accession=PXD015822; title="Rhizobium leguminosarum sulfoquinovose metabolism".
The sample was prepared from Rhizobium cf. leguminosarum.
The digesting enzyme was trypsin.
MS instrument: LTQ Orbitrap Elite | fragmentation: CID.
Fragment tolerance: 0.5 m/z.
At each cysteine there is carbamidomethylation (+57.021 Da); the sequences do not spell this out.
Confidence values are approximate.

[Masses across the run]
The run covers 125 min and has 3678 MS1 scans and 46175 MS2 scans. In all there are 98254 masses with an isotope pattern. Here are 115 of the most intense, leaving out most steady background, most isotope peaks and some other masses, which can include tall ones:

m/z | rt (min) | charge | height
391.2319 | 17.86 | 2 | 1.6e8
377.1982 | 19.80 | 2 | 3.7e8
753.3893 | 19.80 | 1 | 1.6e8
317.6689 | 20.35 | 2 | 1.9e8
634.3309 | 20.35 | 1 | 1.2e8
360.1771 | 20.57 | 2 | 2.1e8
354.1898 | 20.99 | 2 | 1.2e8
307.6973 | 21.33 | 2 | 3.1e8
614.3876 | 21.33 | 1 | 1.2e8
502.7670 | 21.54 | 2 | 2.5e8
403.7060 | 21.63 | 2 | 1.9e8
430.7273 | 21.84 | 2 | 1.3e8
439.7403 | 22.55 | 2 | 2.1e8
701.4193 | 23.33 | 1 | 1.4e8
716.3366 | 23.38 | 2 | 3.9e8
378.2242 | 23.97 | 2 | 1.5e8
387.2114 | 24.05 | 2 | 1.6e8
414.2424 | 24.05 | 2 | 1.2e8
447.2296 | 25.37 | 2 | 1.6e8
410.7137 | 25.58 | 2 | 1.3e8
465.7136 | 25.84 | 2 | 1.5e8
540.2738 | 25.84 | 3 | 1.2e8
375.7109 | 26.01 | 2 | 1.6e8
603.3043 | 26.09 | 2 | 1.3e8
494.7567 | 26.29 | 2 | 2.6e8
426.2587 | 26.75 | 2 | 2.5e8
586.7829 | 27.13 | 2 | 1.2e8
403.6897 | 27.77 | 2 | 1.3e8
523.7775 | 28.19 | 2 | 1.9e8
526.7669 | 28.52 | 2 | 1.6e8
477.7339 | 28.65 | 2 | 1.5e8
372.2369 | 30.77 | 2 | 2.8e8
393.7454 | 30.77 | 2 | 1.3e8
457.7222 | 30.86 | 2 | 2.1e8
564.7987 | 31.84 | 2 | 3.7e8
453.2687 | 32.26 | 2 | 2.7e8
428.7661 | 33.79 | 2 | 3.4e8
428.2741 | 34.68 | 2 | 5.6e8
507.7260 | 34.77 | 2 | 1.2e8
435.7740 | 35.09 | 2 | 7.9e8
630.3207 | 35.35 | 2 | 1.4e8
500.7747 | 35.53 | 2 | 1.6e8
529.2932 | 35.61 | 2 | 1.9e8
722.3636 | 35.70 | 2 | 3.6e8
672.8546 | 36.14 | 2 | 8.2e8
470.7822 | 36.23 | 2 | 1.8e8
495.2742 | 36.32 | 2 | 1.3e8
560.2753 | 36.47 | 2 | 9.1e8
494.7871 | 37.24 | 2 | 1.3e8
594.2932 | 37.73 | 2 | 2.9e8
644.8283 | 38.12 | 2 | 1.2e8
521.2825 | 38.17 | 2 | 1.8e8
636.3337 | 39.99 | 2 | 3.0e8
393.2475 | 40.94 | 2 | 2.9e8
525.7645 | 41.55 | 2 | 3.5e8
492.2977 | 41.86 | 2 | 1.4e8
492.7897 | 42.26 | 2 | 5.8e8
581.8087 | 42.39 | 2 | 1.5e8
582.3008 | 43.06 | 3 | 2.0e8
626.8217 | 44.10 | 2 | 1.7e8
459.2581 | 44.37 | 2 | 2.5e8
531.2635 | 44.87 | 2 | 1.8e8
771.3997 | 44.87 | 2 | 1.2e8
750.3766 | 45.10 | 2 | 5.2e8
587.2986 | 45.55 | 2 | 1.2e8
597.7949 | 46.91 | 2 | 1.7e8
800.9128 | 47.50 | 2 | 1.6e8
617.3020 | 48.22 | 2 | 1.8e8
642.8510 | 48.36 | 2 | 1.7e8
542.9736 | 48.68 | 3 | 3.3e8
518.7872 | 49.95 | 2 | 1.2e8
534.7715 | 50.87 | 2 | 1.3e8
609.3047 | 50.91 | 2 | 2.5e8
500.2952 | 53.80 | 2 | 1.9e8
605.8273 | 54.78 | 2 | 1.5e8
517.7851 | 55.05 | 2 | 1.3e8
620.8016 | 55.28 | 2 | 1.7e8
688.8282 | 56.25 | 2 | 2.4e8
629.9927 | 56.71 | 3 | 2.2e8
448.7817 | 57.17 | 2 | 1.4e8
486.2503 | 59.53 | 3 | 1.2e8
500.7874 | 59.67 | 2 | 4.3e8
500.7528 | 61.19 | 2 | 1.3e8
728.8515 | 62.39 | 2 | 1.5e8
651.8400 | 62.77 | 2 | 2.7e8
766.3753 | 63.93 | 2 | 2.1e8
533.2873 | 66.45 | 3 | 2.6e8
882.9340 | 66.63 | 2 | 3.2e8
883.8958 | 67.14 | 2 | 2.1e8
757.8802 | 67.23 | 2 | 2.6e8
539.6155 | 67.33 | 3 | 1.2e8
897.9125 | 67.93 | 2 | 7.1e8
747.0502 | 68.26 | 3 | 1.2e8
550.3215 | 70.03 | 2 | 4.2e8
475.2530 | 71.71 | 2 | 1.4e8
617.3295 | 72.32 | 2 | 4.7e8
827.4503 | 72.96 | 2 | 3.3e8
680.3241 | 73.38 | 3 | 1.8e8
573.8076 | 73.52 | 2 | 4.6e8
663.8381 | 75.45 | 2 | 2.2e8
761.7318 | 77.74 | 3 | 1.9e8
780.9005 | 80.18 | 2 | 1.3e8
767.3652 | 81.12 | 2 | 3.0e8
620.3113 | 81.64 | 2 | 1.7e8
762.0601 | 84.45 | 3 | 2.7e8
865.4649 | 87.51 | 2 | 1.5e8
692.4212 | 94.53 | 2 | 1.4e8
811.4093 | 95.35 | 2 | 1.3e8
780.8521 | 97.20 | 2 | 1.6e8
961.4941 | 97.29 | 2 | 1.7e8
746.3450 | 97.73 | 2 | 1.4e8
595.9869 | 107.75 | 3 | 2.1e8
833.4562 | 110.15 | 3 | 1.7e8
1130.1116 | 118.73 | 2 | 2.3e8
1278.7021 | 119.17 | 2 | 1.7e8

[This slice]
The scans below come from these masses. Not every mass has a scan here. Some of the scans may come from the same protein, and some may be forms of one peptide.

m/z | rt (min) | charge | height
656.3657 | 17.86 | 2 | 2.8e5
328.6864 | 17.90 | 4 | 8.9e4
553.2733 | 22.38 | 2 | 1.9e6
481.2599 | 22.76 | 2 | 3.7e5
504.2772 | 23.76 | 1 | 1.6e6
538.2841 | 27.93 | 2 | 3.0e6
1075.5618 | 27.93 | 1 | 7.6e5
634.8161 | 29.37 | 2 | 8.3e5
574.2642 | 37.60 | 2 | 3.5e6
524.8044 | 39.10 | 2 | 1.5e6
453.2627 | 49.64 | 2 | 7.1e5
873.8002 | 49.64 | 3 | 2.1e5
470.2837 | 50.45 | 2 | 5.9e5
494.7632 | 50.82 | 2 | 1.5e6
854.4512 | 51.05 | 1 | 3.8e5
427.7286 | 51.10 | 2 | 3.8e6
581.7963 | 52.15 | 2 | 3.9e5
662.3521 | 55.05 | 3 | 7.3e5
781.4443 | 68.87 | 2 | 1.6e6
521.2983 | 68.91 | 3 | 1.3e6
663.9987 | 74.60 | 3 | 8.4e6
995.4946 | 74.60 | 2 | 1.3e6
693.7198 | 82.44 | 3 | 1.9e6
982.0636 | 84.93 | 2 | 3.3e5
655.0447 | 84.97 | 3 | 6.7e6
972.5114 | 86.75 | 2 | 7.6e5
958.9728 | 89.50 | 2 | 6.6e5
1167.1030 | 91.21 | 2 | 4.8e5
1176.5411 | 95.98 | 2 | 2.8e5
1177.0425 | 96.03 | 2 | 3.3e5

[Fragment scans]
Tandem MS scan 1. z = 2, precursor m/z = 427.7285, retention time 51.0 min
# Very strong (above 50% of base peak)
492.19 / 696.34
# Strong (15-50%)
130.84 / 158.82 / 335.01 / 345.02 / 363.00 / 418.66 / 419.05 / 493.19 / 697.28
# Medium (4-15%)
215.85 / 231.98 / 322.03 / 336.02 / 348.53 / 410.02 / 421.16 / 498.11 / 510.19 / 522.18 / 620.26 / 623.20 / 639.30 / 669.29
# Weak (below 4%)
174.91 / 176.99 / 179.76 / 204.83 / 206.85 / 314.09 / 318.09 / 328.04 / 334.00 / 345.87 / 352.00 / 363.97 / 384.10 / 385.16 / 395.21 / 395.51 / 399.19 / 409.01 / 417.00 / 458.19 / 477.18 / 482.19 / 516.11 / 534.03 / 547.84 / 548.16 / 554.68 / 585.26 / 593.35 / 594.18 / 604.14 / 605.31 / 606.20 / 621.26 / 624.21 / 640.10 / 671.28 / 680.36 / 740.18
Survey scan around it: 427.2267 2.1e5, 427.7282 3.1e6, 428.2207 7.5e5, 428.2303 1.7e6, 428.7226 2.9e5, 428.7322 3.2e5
Proposed sequence: SAGFFLGR
Conf.: very high, 99%
Protein: Probable septum site-determining protein MinC (minC, A0A7Y2R078, Rhizobium laguerreae)
Fragment assignments: 130.84 (a2), 158.82 (b2), 174.91 (y1), 215.85 (b3), 231.98 (y2), 335.01 (a4), 345.02 (y3 or b4-H2O), 348.53 (y6²⁺), 363.00 (b4), 363.97 (b4+i), 384.10 (y7²⁺), 418.66 (precursor-H2O²⁺), 492.19 (y4), 493.19 (y4+i), 510.19 (b5), 623.20 (b6), 624.21 (b6+i), 639.30 (y5), 640.10 (y5+i), 696.34 (y6), 697.28 (y6+i)

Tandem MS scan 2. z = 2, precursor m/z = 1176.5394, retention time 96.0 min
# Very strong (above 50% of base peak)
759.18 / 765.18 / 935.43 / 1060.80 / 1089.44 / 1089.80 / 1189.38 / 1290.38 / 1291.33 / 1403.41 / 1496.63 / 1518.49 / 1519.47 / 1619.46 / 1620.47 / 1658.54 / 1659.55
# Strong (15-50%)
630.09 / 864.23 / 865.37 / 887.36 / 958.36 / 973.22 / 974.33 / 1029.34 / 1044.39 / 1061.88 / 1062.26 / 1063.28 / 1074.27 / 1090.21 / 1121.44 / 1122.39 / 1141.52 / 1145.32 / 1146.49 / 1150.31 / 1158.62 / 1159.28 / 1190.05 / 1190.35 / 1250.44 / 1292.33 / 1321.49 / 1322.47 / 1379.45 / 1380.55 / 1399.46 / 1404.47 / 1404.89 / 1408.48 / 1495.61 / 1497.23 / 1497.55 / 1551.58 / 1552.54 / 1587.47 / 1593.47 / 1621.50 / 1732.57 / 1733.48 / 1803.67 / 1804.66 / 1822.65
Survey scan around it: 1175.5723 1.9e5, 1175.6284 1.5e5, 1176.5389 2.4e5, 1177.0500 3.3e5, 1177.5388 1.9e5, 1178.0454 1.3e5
Proposed sequence: GNITYALTDLTDTDVEEYYR
Conf.: high, 90%
Protein: Trehalose-6-phosphate synthase (otsA, A0A7Y2W9C3, Rhizobium laguerreae)
Fragment assignments: 630.09 (y4), 759.18 (y5), 973.22 (y7), 974.33 (y7+i), 1044.39 (b10-H2O), 1074.27 (y8), 1189.38 (y9), 1290.38 (y10), 1291.33 (y10+i), 1379.45 (b13), 1380.55 (b13+i), 1403.41 (y11), 1404.47 (y11+i), 1518.49 (y12), 1519.47 (y12+i), 1593.47 (b15), 1619.46 (y13), 1620.47 (y13+i), 1732.57 (y14), 1733.48 (y14+i), 1803.67 (y15)

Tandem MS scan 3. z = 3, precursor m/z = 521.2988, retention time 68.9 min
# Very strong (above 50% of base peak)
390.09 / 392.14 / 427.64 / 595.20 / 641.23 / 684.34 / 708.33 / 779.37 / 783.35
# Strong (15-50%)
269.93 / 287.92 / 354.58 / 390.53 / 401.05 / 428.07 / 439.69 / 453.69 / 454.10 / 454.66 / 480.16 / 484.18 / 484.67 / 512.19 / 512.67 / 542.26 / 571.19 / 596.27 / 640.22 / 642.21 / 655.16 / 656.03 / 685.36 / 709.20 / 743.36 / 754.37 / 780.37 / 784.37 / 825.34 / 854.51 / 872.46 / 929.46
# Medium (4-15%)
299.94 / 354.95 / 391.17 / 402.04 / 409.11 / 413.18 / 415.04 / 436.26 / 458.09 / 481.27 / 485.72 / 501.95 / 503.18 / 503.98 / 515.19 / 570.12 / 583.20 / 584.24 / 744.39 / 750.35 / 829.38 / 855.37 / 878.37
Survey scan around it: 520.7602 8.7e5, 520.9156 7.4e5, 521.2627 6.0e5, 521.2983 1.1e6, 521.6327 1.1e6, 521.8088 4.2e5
Proposed sequence: KLEAELVAIDGIYK
Conf.: very high, 99%
Protein: Probable septum site-determining protein MinC (minC, A0A7Y2R078, Rhizobium laguerreae)
Fragment assignments: 390.09 (y7²⁺), 392.14 (b7²⁺), 427.64 (b8²⁺), 439.69 (y8²⁺), 480.16 (y4), 481.27 (y4+i), 484.18 (b9²⁺), 571.19 (b5), 595.20 (y5), 684.34 (b6), 685.36 (b6+i), 708.33 (y6), 779.37 (y7), 780.37 (y7+i), 783.35 (b7), 854.51 (b8), 855.37 (b8+i), 878.37 (y8)

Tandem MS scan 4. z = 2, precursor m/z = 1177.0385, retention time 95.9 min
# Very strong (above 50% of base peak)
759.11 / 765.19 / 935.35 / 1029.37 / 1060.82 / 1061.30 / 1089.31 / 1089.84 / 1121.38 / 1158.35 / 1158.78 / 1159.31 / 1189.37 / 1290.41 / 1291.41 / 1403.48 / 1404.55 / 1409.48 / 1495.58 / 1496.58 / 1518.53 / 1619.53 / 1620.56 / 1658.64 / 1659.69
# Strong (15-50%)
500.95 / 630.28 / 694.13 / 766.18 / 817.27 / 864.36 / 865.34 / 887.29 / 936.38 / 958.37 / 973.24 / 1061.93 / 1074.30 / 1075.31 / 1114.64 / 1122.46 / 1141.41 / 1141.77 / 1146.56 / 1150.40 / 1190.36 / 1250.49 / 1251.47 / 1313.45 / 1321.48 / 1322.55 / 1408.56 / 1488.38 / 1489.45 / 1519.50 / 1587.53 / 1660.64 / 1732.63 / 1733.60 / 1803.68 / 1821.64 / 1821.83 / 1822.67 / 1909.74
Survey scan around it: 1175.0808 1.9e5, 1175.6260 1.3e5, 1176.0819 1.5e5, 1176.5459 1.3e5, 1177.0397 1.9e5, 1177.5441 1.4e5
Compared with scan 2, the neutral mass is about 1.00 Da heavier. Recurring here: scan 2's y8, y9, y10, y11, y12, y13, y14 and y15.
Proposed sequence: GN[Deamidated]ITYALTDLTDTDVEEYYR
Conf.: high, 90%
Protein: Trehalose-6-phosphate synthase (otsA, A0A7Y2W9C3, Rhizobium laguerreae)
Fragment assignments: 500.95 (y3), 630.28 (y4), 759.11 (y5), 817.27 (b8-H2O), 973.24 (y7), 1074.30 (y8), 1075.31 (y8+i), 1146.56 (b11-H2O), 1189.37 (y9), 1190.36 (y9+i), 1290.41 (y10), 1291.41 (y10+i), 1403.48 (y11), 1404.55 (y11+i), 1495.58 (b14), 1518.53 (y12), 1519.50 (y12+i), 1619.53 (y13), 1620.56 (y13+i), 1732.63 (y14), 1733.60 (y14+i), 1803.68 (y15)

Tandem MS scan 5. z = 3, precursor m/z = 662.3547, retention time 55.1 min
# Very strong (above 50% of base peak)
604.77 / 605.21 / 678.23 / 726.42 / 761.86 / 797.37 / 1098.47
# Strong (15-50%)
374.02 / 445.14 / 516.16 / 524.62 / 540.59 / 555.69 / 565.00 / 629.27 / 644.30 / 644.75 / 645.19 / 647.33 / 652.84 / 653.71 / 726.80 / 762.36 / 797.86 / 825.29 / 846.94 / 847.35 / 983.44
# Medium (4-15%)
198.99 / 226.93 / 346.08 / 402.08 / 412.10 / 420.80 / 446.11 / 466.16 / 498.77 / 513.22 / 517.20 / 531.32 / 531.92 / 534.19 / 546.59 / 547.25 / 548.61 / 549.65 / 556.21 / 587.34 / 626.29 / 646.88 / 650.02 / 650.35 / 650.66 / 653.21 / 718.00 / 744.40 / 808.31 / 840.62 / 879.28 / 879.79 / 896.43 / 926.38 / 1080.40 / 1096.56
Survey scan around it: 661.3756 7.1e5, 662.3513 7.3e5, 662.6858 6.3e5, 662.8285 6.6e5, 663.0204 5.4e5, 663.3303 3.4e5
Proposed sequence: EYVAAQDPDRPGVLVLSR
Conf.: very high, 99%
Protein: Trehalose-6-phosphate synthase (otsA, A0A7Y2W9C3, Rhizobium laguerreae)
Fragment assignments: 374.02 (b3-H2O), 420.80 (y8²⁺), 445.14 (b4-H2O), 446.11 (b4-H2O+i), 498.77 (y9²⁺), 516.16 (b5-H2O), 517.20 (b5-H2O+i), 534.19 (b5), 556.21 (y10²⁺), 587.34 (y5), 604.77 (y11²⁺), 644.30 (b6-H2O), 650.35 (b12²⁺), 726.42 (y13²⁺), 761.86 (y14²⁺), 797.37 (y15²⁺), 840.62 (y8), 846.94 (y16²⁺)

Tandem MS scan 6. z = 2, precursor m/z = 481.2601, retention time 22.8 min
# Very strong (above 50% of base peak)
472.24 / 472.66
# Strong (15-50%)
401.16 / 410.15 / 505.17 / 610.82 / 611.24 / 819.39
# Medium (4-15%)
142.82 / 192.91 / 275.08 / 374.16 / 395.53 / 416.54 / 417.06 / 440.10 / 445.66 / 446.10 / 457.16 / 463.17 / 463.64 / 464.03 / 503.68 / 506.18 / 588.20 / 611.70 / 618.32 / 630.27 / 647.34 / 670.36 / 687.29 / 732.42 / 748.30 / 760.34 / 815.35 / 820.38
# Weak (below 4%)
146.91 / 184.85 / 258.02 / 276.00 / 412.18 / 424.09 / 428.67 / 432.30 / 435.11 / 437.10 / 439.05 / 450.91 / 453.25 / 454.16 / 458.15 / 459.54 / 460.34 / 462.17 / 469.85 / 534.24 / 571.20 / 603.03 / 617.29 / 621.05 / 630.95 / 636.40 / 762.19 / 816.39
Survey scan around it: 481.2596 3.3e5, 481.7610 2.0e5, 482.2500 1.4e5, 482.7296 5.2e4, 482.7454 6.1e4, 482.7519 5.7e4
Proposed sequence: AASNIMVQK
Conf.: very high, 99%
Protein: a variant or close relative of Trehalose-6-phosphate synthase (otsA, A0A7Y2W9C3, Rhizobium laguerreae)
Fragment assignments: 275.08 (y2), 374.16 (y3), 401.16 (y7-H2O²⁺), 410.15 (y7²⁺), 440.10 (b5-NH3), 446.10 (y8²⁺), 457.16 (b5), 458.15 (b5+i), 472.24 (precursor-H2O²⁺), 505.17 (y4), 506.18 (y4+i), 571.20 (b6-NH3), 588.20 (b6), 618.32 (y5), 670.36 (b7-NH3), 687.29 (b7), 732.42 (y6), 815.35 (b8), 816.39 (b8+i), 819.39 (y7), 820.38 (y7+i)

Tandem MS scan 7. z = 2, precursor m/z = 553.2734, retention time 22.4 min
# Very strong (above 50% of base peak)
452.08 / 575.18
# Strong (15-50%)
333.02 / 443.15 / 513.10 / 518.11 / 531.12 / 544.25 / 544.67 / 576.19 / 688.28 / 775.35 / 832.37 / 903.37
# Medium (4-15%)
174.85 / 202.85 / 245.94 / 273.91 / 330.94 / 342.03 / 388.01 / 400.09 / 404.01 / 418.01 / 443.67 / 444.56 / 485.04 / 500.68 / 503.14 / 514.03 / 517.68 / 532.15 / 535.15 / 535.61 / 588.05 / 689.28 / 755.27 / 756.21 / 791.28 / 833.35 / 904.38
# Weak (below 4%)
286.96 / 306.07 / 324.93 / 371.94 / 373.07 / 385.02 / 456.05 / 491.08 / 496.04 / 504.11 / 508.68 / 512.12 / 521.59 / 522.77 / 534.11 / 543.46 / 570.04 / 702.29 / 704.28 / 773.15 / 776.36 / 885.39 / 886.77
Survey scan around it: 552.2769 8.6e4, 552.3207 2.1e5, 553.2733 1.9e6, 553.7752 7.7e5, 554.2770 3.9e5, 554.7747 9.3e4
Proposed sequence: AMAGSIGNASAR
Conf.: very high, 99%
Protein: Probable septum site-determining protein MinC (minC, A0A7Y2R078, Rhizobium laguerreae)
Fragment assignments: 202.85 (b2), 273.91 (b3), 330.94 (b4), 333.02 (y3), 400.09 (b5-H2O), 404.01 (y4), 418.01 (b5), 443.15 (y10-H2O²⁺), 452.08 (y10²⁺), 503.14 (a6), 513.10 (b6-H2O), 514.03 (b6-H2O+i), 517.68 (y11²⁺), 518.11 (y5), 531.12 (b6), 532.15 (b6+i), 544.25 (precursor-H2O²⁺), 570.04 (b7-H2O), 575.18 (y6), 576.19 (y6+i), 588.05 (b7), 688.28 (y7), 689.28 (y7+i), 702.29 (b8), 755.27 (b9-H2O), 756.21 (b9-NH3), 773.15 (b9), 775.35 (y8), 776.36 (y8+i), 832.37 (y9), 833.35 (y9+i), 885.39 (y10-H2O), 903.37 (y10), 904.38 (y10+i)

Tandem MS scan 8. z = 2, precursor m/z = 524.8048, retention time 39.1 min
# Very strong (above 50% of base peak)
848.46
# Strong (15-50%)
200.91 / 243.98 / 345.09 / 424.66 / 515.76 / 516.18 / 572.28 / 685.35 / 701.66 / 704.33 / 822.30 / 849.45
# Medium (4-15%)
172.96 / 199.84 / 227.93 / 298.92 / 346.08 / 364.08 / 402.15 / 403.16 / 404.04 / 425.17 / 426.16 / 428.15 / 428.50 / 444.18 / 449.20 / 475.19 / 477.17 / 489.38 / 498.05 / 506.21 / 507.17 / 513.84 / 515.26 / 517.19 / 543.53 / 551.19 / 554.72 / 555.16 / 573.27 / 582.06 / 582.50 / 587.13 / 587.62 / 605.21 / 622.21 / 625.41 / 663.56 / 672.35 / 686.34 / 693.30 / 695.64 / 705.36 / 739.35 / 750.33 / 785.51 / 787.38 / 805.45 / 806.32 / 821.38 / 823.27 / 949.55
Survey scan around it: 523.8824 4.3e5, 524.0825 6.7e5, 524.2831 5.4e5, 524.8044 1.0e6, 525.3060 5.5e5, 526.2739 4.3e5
Proposed sequence: VTYLQVTPK
Conf.: very high, 99%
Protein: Trehalose-6-phosphate synthase (otsA, A0A7Y2W9C3, Rhizobium laguerreae)
Fragment assignments: 172.96 (a2), 200.91 (b2), 243.98 (y2), 345.09 (y3), 364.08 (b3), 424.66 (y7²⁺), 444.18 (y4), 449.20 (a4), 475.19 (y8²⁺), 477.17 (b4), 515.76 (precursor-H2O²⁺), 555.16 (y5-NH3), 572.28 (y5), 573.27 (y5+i), 587.13 (b5-H2O), 605.21 (b5), 685.35 (y6), 704.33 (b6), 705.36 (b6+i), 787.38 (b7-H2O), 805.45 (b7), 806.32 (b7+i), 848.46 (y7), 849.45 (y7+i), 949.55 (y8)

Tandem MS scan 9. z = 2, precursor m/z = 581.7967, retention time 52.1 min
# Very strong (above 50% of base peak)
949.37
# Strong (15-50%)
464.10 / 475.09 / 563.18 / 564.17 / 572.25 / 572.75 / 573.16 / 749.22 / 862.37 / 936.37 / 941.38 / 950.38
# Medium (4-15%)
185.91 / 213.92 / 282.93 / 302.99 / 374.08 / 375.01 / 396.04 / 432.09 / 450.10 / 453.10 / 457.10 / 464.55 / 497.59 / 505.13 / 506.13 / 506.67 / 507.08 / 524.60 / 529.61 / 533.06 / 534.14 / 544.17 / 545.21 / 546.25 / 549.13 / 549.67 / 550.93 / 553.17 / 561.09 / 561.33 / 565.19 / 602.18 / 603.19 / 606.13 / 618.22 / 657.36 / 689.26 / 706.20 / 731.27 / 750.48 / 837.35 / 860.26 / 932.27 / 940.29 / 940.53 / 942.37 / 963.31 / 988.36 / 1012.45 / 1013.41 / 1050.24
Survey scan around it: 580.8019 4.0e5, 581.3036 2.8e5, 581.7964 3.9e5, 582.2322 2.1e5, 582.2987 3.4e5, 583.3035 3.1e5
Proposed sequence: NVSIM[Oxidation]GIEGAR
Conf.: very high, 99%
Protein: Probable septum site-determining protein MinC (minC, A0A7Y2R078, Rhizobium laguerreae)
Fragment assignments: 185.91 (a2), 213.92 (b2), 282.93 (b3-H2O), 302.99 (y3), 396.04 (b4-H2O), 432.09 (y4), 475.09 (y9²⁺), 524.60 (y10²⁺), 544.17 (b5-NH3), 561.09 (b5), 572.75 (precursor-H2O²⁺), 602.18 (y6), 603.19 (y6+i), 618.22 (b6), 749.22 (y7), 860.26 (b8), 862.37 (y8), 932.27 (y9-NH3), 949.37 (y9), 950.38 (y9+i), 988.36 (b10)

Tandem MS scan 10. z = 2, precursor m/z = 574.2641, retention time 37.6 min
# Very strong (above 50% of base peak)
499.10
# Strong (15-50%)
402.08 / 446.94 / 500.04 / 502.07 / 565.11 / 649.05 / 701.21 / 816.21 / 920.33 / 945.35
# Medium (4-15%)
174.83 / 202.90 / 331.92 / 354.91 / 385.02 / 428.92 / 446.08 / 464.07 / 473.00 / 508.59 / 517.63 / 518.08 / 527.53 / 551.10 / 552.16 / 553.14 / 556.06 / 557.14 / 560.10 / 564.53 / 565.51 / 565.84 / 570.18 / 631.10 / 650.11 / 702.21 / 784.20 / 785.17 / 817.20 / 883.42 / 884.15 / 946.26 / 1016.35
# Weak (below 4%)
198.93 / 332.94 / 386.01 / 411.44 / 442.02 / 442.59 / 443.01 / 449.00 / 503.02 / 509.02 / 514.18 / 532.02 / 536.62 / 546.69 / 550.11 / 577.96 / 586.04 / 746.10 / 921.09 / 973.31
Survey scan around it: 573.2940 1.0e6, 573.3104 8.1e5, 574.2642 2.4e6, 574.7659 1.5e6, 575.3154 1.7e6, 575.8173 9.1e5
Proposed sequence: MAEDMAPNLR
Conf.: very high, 99%
Protein: Probable septum site-determining protein MinC (minC, A0A7Y2R078, Rhizobium laguerreae)
Fragment assignments: 174.83 (a2 or y1), 202.90 (b2), 331.92 (b3), 385.02 (y3-NH3), 402.08 (y3), 428.92 (b4-H2O), 446.94 (b4), 473.00 (y8²⁺), 499.10 (y4), 500.04 (y4+i), 508.59 (y9²⁺), 552.16 (y5-H2O), 553.14 (y5-NH3), 560.10 (b5-H2O), 565.11 (precursor-H2O²⁺), 570.18 (y5), 577.96 (b5), 631.10 (b6-H2O), 649.05 (b6), 650.11 (b6+i), 701.21 (y6), 702.21 (y6+i), 746.10 (b7), 816.21 (y7), 817.20 (y7+i), 945.35 (y8), 946.26 (y8+i), 973.31 (b9), 1016.35 (y9)

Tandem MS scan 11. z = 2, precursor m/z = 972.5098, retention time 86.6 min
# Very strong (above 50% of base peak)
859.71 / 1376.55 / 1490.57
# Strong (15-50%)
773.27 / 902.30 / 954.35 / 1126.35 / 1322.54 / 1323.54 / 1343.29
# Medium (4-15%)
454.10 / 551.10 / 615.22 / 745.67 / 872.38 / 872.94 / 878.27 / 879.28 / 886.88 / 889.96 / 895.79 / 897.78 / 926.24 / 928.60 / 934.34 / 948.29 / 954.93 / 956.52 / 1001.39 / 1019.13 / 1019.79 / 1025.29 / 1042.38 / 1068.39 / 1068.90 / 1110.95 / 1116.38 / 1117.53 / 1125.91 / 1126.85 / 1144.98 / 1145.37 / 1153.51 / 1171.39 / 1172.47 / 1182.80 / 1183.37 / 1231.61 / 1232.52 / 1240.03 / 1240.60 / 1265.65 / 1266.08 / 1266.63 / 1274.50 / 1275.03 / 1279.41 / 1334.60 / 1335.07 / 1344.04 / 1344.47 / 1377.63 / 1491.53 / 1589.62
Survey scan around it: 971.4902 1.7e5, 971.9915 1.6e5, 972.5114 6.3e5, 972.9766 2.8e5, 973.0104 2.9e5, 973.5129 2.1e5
Proposed sequence: GALLVNPYDVEGTANALAR
Conf.: low, 50%
Other candidates: GALLVNPYDVEGTANAIAR - low, 50%
Leucine and isoleucine cannot be told apart here.
Protein: Trehalose-6-phosphate synthase (otsA, A0A7Y2W9C3, Rhizobium laguerreae)
Fragment assignments under the best match: 454.10 (b5), 551.10 (b6-NH3), 615.22 (y6), 745.67 (y14²⁺), 773.27 (y8), 902.30 (y9), 926.24 (b9-NH3), 1001.39 (y10), 1025.29 (b10-NH3), 1042.38 (b10), 1116.38 (y11), 1117.53 (y11+i), 1153.51 (b11-H2O), 1171.39 (b11), 1172.47 (b11+i), 1279.41 (y12), 1376.55 (y13), 1377.63 (y13+i), 1490.57 (y14), 1491.53 (y14+i), 1589.62 (y15)

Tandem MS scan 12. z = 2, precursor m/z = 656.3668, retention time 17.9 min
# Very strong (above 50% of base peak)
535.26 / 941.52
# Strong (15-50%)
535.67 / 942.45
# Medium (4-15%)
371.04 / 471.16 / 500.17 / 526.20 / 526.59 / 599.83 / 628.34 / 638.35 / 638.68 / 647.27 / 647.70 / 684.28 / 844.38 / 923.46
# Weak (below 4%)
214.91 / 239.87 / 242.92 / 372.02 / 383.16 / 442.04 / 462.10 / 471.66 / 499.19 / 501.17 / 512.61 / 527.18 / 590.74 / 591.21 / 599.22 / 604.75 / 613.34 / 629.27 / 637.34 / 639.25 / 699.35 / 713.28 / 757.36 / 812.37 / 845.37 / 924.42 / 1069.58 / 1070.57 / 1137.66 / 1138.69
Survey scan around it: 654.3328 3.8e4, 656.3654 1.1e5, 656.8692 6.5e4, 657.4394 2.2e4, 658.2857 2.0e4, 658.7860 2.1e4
Proposed sequence: LEKPSEKEPVR
Conf.: very high, 99%
Protein: Ubiquinol oxidase polypeptide II (cyoA, A0A7Y2R027, Rhizobium laguerreae)
Fragment assignments: 242.92 (b2), 371.04 (y3 or b3), 471.16 (y8²⁺ or b8²⁺), 500.17 (y4), 501.17 (y4+i), 526.20 (y9-H2O²⁺), 535.26 (y9²⁺), 599.83 (y10²⁺), 628.34 (y5), 629.27 (y5+i), 647.27 (precursor-H2O²⁺), 684.28 (b6), 757.36 (y6), 812.37 (b7), 844.38 (y7), 845.37 (y7+i), 941.52 (y8), 942.45 (y8+i), 1069.58 (y9), 1070.57 (y9+i), 1137.66 (b10), 1138.69 (b10+i)

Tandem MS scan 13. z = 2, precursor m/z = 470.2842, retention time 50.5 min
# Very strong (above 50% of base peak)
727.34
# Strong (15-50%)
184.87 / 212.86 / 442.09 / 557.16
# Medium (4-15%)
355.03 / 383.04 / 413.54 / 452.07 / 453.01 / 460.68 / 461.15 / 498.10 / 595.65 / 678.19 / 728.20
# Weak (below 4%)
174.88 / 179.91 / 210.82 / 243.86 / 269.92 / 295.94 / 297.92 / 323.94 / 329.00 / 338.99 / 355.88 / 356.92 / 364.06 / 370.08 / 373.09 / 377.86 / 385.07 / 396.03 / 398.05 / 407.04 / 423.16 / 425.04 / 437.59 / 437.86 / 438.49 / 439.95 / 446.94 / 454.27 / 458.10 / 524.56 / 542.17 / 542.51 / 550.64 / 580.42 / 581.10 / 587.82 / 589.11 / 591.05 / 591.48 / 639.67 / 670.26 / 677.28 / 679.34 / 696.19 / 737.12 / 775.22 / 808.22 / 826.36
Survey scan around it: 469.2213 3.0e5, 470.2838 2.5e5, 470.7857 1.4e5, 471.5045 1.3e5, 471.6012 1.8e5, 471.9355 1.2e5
Proposed sequence: IVGIDPGLR
Conf.: very high, 99%
Protein: Crossover junction endodeoxyribonuclease RuvC (ruvC, A0A6B2GSS2, Rhizobium laguerreae)
Fragment assignments: 174.88 (y1), 184.87 (a2), 212.86 (b2), 383.04 (b4), 425.04 (y4-NH3), 442.09 (y4), 461.15 (precursor-H2O²⁺), 498.10 (b5), 557.16 (y5), 670.26 (y6), 727.34 (y7), 728.20 (y7+i), 826.36 (y8)

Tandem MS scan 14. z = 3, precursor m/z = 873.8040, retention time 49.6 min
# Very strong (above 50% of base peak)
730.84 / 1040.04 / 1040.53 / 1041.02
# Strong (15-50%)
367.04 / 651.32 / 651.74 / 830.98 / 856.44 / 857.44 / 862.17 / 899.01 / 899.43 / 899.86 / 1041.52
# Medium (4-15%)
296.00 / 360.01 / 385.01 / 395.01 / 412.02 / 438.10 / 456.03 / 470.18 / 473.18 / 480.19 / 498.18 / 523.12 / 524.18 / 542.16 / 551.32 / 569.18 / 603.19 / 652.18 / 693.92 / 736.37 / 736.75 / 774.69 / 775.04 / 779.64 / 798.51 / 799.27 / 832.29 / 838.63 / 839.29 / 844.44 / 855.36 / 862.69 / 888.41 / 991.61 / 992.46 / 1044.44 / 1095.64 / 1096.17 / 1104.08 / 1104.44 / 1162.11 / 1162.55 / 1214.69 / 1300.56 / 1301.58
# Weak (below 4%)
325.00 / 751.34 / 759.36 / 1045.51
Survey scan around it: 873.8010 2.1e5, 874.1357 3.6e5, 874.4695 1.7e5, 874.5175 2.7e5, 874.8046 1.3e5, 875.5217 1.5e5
Proposed sequence: EPADQPGKPVVAETRPTMQSIVIR
Conf.: high, 85%
Protein: Probable septum site-determining protein MinC (minC, A0A7Y2R078, Rhizobium laguerreae)
Fragment assignments: 395.01 (b4-H2O), 651.74 (y11²⁺ or b13-NH3²⁺), 693.92 (y19³⁺), 736.37 (y20³⁺), 751.34 (y13²⁺), 798.51 (y22³⁺), 830.98 (y23³⁺), 899.43 (y16²⁺), 991.61 (y18²⁺ or a10), 1040.53 (y19²⁺), 1044.44 (y9), 1045.51 (y9+i), 1104.44 (y20²⁺)

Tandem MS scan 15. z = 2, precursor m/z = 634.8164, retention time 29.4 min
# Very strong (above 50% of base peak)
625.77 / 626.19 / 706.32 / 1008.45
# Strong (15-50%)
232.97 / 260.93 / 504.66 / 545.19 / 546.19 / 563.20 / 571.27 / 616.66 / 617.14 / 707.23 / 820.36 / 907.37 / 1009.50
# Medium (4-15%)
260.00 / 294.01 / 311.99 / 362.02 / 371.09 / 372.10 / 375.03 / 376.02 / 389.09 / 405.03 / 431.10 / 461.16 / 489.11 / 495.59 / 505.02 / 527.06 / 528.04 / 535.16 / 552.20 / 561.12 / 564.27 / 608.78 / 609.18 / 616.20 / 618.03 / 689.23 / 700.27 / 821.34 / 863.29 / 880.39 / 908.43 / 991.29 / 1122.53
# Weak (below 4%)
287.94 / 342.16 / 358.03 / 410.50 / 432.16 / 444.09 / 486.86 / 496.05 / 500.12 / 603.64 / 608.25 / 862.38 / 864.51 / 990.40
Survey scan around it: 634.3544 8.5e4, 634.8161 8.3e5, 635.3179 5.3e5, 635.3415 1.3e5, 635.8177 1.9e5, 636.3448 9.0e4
Proposed sequence: FLTSNPGYQNK
Conf.: very high, 99%
Protein: Trehalose-6-phosphate synthase (otsA, A0A7Y2W9C3, Rhizobium laguerreae)
Fragment assignments: 232.97 (a2), 260.93 (y2 or b2), 362.02 (b3), 371.09 (y3-H2O), 372.10 (y3-NH3), 389.09 (y3), 431.10 (b4-H2O), 504.66 (y9²⁺), 545.19 (b5-H2O), 552.20 (y4), 563.20 (b5), 564.27 (b5+i), 609.18 (y5), 625.77 (precursor-H2O²⁺), 700.27 (b7-NH3), 706.32 (y6), 707.23 (y6+i), 820.36 (y7), 821.34 (y7+i), 862.38 (b8-H2O), 863.29 (b8-NH3), 880.39 (b8), 907.37 (y8), 908.43 (y8+i), 1008.45 (y9), 1009.50 (y9+i), 1122.53 (b10)

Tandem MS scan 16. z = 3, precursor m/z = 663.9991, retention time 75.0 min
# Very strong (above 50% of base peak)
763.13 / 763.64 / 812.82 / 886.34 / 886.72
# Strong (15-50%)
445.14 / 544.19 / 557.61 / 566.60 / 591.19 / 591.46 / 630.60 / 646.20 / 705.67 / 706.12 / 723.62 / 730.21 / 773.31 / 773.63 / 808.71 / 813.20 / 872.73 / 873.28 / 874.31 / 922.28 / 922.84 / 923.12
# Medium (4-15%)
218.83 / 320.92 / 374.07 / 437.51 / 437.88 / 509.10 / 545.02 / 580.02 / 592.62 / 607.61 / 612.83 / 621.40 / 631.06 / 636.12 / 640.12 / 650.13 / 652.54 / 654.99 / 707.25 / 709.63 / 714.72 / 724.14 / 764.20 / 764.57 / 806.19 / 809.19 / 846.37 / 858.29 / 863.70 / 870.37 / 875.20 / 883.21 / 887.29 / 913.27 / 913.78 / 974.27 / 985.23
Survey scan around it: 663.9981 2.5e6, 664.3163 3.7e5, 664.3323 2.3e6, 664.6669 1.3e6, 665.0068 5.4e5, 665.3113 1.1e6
Proposed sequence: FHGLTQEGFDQWVAQVK
Conf.: very high, 99%
Protein: Ubiquinol oxidase polypeptide II (cyoA, A0A7Y2R027, Rhizobium laguerreae)
Fragment assignments: 374.07 (y3), 445.14 (y4), 509.10 (b9²⁺), 544.19 (y5), 545.02 (y5+i), 566.60 (b10²⁺), 630.60 (b11²⁺), 723.62 (b12²⁺), 730.21 (y6), 773.31 (b13²⁺), 808.71 (b14²⁺), 813.20 (b7), 858.29 (y7), 870.37 (b8), 872.73 (b15²⁺), 922.28 (b16²⁺ or y16²⁺)

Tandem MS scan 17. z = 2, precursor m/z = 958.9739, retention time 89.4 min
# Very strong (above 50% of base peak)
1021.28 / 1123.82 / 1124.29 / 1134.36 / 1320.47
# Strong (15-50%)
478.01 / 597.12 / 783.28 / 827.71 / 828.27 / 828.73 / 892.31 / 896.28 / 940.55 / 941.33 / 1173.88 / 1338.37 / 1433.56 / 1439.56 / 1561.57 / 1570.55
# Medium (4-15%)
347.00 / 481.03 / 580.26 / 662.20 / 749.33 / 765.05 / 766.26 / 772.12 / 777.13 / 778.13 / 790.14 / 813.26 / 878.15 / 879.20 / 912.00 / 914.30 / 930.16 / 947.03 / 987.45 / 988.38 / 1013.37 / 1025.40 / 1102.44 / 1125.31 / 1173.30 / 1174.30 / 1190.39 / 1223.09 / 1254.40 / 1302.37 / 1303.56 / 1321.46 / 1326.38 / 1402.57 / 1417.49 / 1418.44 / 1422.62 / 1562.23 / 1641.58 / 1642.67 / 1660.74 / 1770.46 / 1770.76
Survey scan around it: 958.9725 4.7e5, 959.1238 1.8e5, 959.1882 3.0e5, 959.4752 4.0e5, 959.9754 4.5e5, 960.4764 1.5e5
Proposed sequence: GQAVQLWLEDDAIMAEK
Conf.: very high, 99%
Protein: Probable septum site-determining protein MinC (minC, A0A7Y2R078, Rhizobium laguerreae)
Fragment assignments: 347.00 (y3), 478.01 (y4), 580.26 (b6-NH3), 597.12 (b6), 662.20 (y6), 777.13 (y7), 783.28 (b7), 892.31 (y8), 896.28 (b8), 930.16 (y16²⁺), 1021.28 (y9), 1025.40 (b9), 1134.36 (y10), 1302.37 (y11-H2O), 1303.56 (y11-H2O+i), 1320.47 (y11), 1321.46 (y11+i), 1326.38 (b12), 1422.62 (b13-NH3), 1433.56 (y12), 1439.56 (b13), 1561.57 (y13), 1570.55 (b14), 1641.58 (b15), 1660.74 (y14), 1770.76 (b16)

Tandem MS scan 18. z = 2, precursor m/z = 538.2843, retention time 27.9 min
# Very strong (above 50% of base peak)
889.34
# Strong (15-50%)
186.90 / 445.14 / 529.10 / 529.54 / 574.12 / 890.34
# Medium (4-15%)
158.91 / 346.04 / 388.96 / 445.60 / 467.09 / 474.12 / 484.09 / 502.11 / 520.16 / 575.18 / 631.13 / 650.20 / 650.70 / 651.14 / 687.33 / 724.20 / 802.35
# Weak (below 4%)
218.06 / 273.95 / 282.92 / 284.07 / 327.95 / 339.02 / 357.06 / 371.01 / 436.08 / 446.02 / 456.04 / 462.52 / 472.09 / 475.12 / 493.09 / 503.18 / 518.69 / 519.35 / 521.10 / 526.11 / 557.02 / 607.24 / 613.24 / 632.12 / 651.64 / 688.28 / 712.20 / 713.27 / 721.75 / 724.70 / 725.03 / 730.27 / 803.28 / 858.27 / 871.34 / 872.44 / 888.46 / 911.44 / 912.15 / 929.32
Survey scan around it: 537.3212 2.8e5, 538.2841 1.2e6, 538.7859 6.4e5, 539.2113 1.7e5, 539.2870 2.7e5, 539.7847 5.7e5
Proposed sequence: SVSDIEVQAK
Conf.: very high, 99%
Protein: Probable septum site-determining protein MinC (minC, A0A7Y2R078, Rhizobium laguerreae)
Fragment assignments: 158.91 (a2), 186.90 (b2), 218.06 (y2), 273.95 (b3), 346.04 (y3), 371.01 (b4-H2O), 388.96 (b4), 445.14 (y4), 474.12 (a5), 484.09 (b5-H2O), 502.11 (b5), 503.18 (b5+i), 529.10 (precursor-H2O²⁺), 574.12 (y5), 575.18 (y5+i), 613.24 (b6-H2O), 631.13 (b6), 632.12 (b6+i), 687.33 (y6), 688.28 (y6+i), 712.20 (b7-H2O), 730.27 (b7), 802.35 (y7), 803.28 (y7+i), 858.27 (b8), 871.34 (y8-H2O), 889.34 (y8), 890.34 (y8+i), 929.32 (b9)

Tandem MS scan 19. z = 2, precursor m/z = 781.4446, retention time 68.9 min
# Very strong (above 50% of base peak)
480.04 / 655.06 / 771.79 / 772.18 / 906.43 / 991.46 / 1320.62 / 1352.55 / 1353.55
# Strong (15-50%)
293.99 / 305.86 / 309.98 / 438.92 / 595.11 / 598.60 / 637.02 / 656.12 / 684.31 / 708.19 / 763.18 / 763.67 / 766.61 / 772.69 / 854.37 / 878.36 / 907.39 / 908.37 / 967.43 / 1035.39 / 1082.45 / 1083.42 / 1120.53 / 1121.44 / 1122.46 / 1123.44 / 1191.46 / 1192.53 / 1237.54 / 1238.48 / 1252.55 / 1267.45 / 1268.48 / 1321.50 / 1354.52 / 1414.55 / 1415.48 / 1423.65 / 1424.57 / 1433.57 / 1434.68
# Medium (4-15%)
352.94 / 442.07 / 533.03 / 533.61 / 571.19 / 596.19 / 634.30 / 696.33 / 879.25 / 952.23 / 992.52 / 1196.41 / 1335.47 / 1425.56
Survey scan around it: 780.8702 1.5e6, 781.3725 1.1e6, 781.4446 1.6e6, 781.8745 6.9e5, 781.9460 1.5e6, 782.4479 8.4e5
Same neutral mass as scan 3, at another charge and at about the same time. Recurring here: that scan's b5, b6, b8, y4, y5, y6 and y8.
Proposed sequence: KLEAELVAIDGIYK
Conf.: very high, 99%
Protein: Probable septum site-determining protein MinC (minC, A0A7Y2R078, Rhizobium laguerreae)
Fragment assignments: 309.98 (y2), 352.94 (b3-H2O), 442.07 (b4), 480.04 (y4), 571.19 (b5), 595.11 (y5), 596.19 (y5+i), 684.31 (b6), 708.19 (y6), 772.18 (precursor-H2O²⁺), 854.37 (b8), 878.36 (y8), 879.25 (y8+i), 967.43 (b9), 991.46 (y9), 992.52 (y9+i), 1082.45 (b10), 1120.53 (y10), 1191.46 (y11), 1192.53 (y11+i), 1252.55 (b12), 1320.62 (y12), 1321.50 (y12+i), 1433.57 (y13), 1434.68 (y13+i)

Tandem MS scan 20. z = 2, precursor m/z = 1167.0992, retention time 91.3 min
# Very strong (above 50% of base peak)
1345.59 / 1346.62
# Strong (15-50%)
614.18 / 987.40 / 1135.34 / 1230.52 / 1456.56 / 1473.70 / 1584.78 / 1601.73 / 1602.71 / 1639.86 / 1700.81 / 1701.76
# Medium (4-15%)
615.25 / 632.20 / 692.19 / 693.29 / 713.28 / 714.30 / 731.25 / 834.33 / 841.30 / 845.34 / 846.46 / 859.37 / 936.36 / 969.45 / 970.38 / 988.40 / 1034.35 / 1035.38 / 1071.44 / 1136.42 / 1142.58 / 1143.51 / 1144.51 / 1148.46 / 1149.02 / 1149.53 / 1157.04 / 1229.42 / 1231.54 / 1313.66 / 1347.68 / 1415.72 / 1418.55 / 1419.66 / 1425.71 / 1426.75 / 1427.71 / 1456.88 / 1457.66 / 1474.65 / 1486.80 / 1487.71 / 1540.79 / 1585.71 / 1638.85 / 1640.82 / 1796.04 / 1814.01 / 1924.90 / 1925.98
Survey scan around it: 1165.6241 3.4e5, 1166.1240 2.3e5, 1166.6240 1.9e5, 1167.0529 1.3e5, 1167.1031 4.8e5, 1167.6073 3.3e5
Proposed sequence: GFNVTIVQEPITSLDDDVAATK
Conf.: low, 45%
Other candidates: GFNVTIVQQPITSLDDDVAATK picked at isotope +1 - low, 45%
More than one peptide fits the precursor and some of the fragments.
Protein: Pimeloyl-ACP methyl ester carboxylesterase (GGE66_003328, A0A7X0DU30, Rhizobium leguminosarum), if the peptide is right
Fragment assignments under the best match: 614.18 (b6-H2O), 632.20 (b6), 713.28 (b7-H2O), 731.25 (b7), 834.33 (y8), 841.30 (b8-H2O), 859.37 (b8), 970.38 (b9-H2O), 988.40 (b9), 1034.35 (y10), 1035.38 (y10+i), 1135.34 (y11), 1230.52 (y12-H2O), 1345.59 (y13), 1346.62 (y13+i), 1474.65 (y14), 1584.78 (y15-H2O), 1602.71 (y15), 1701.76 (y16)

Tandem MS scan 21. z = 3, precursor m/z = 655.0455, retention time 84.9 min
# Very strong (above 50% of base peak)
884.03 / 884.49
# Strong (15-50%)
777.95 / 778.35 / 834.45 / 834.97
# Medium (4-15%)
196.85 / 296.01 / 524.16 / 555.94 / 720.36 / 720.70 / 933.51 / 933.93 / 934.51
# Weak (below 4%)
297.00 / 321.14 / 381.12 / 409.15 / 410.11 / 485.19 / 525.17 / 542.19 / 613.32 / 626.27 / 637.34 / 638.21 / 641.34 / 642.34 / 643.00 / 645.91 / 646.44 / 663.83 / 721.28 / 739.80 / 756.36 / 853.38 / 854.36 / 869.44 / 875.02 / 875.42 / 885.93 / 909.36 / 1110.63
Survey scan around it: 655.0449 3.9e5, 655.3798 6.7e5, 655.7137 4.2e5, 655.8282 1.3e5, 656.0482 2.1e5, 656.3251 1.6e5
Proposed sequence: PVVLDLTDLQIDRPQLK
Conf.: very high, 99%
Protein: Probable septum site-determining protein MinC (minC, A0A7Y2R078, Rhizobium laguerreae)
Fragment assignments: 296.01 (b3), 409.15 (b4), 485.19 (y4), 524.16 (b5), 525.17 (b5+i), 555.94 (y9²⁺), 613.32 (y10²⁺), 637.34 (b6), 641.34 (y5), 642.34 (y5+i), 663.83 (y11²⁺), 720.70 (y12²⁺), 777.95 (y13²⁺), 834.45 (y14²⁺), 853.38 (b8), 854.36 (b8+i), 884.49 (y15²⁺), 933.51 (y16²⁺)

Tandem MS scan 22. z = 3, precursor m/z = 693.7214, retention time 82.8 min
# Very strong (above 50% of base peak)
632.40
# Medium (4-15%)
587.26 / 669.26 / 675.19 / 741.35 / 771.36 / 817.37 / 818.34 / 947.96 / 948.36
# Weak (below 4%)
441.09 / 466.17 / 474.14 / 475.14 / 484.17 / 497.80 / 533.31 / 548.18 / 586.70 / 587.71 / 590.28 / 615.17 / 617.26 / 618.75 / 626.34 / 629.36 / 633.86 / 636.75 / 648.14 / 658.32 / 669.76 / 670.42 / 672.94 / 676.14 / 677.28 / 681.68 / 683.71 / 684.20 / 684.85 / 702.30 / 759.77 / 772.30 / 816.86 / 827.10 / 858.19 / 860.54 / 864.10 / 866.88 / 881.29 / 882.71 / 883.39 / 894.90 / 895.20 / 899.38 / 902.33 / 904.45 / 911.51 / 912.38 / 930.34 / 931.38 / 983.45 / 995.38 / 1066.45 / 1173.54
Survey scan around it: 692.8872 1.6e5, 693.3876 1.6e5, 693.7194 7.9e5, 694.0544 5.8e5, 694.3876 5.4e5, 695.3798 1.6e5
Proposed sequence: AIPADTKPLNVEVVALDWK
Conf.: low, 40%
Protein: Ubiquinol oxidase polypeptide II (cyoA, A0A7Y2R027, Rhizobium laguerreae), if the peptide is right
Fragment assignments: 632.40 (y5), 864.10 (y15²⁺), 947.96 (y17²⁺)

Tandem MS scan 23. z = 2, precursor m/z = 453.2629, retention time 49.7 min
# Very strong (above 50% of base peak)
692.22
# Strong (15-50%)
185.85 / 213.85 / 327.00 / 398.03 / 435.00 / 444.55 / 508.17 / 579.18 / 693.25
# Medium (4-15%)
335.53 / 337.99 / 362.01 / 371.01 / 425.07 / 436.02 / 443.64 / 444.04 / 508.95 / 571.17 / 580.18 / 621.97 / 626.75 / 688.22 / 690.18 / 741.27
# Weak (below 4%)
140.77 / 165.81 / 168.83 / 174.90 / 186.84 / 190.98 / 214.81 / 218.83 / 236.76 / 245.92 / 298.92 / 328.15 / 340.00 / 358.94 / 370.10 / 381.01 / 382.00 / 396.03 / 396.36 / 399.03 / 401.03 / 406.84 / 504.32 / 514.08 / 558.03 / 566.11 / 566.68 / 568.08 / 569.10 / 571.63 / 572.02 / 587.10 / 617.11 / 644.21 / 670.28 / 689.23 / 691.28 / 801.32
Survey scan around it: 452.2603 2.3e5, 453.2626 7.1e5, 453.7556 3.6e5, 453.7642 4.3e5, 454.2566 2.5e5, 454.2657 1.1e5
Proposed sequence: NVLAGLYR
Conf.: moderate, 65%
Other candidates: NVLAGIYR - very low, 30%
Leucine and isoleucine cannot be told apart here.
Protein: Trehalose-6-phosphate synthase (otsA, A0A7Y2W9C3, Rhizobium laguerreae)
Fragment assignments under the best match: 174.90 (y1), 185.85 (a2), 213.85 (b2), 327.00 (b3), 337.99 (y2), 370.10 (a4), 381.01 (b4-NH3), 398.03 (b4), 399.03 (b4+i), 444.55 (precursor-H2O²⁺), 508.17 (y4), 568.08 (b6), 579.18 (y5), 580.18 (y5+i), 692.22 (y6), 693.25 (y6+i)

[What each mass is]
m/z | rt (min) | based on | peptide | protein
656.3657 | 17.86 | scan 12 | LEKPSEKEPVR | cyoA
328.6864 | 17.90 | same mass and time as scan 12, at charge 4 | LEKPSEKEPVR | cyoA
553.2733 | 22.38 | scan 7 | AMAGSIGNASAR | minC
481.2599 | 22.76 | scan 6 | AASNIMVQK | a variant or close relative of otsA
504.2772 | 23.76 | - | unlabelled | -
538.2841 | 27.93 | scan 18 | SVSDIEVQAK | minC
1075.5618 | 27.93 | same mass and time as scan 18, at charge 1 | SVSDIEVQAK | minC
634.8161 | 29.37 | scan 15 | FLTSNPGYQNK | otsA
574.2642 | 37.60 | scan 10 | MAEDMAPNLR | minC
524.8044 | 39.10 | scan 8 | VTYLQVTPK | otsA
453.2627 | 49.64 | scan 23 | NVLAGLYR (I or L uncertain) | otsA
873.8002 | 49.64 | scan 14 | EPADQPGKPVVAETRPTMQSIVIR | minC
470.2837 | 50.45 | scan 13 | IVGIDPGLR | ruvC
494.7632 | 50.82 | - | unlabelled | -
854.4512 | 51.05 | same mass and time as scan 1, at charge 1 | SAGFFLGR | minC
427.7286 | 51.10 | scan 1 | SAGFFLGR | minC
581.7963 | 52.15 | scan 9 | NVSIM[Oxidation]GIEGAR | minC
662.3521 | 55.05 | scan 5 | EYVAAQDPDRPGVLVLSR | otsA
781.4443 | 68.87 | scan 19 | KLEAELVAIDGIYK | minC
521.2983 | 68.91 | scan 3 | KLEAELVAIDGIYK | minC
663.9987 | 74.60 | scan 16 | FHGLTQEGFDQWVAQVK | cyoA
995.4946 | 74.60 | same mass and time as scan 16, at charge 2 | FHGLTQEGFDQWVAQVK | cyoA
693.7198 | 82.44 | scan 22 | AIPADTKPLNVEVVALDWK (only a guess) | cyoA, if the peptide is right
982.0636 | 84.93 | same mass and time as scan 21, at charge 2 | PVVLDLTDLQIDRPQLK | minC
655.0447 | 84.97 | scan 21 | PVVLDLTDLQIDRPQLK | minC
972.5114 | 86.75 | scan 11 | GALLVNPYDVEGTANALAR (I or L uncertain) | otsA
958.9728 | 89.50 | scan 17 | GQAVQLWLEDDAIMAEK | minC
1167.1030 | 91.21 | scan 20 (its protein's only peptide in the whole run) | GFNVTIVQEPITSLDDDVAATK (only a guess) | Pimeloyl-ACP methyl ester carboxylesterase (A0A7X0DU30), if the peptide is right (rests on one peptide)
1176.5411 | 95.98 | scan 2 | GNITYALTDLTDTDVEEYYR | otsA
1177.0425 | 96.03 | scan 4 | GN[Deamidated]ITYALTDLTDTDVEEYYR | otsA

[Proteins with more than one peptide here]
- Scans 1, 3, 7, 9, 10, 14, 17, 18, 19 and 21: 9 peptides of Probable septum site-determining protein MinC (minC, A0A7Y2R078, Rhizobium laguerreae). These scans cover residues 43-67, 77-87, 104-137, 181-192 and 197-237 of its 239 residues.
- Scans 2, 4, 5, 6, 8, 11, 15 and 23: 7 peptides of Trehalose-6-phosphate synthase (otsA, A0A7Y2W9C3, Rhizobium laguerreae) or of its close relatives.
- Scans 12 and 16: 2 peptides of Ubiquinol oxidase polypeptide II (cyoA, A0A7Y2R027, Rhizobium laguerreae). These scans cover residues 228-244 and 258-268 of its 394 residues. Scan 22 may belong here too.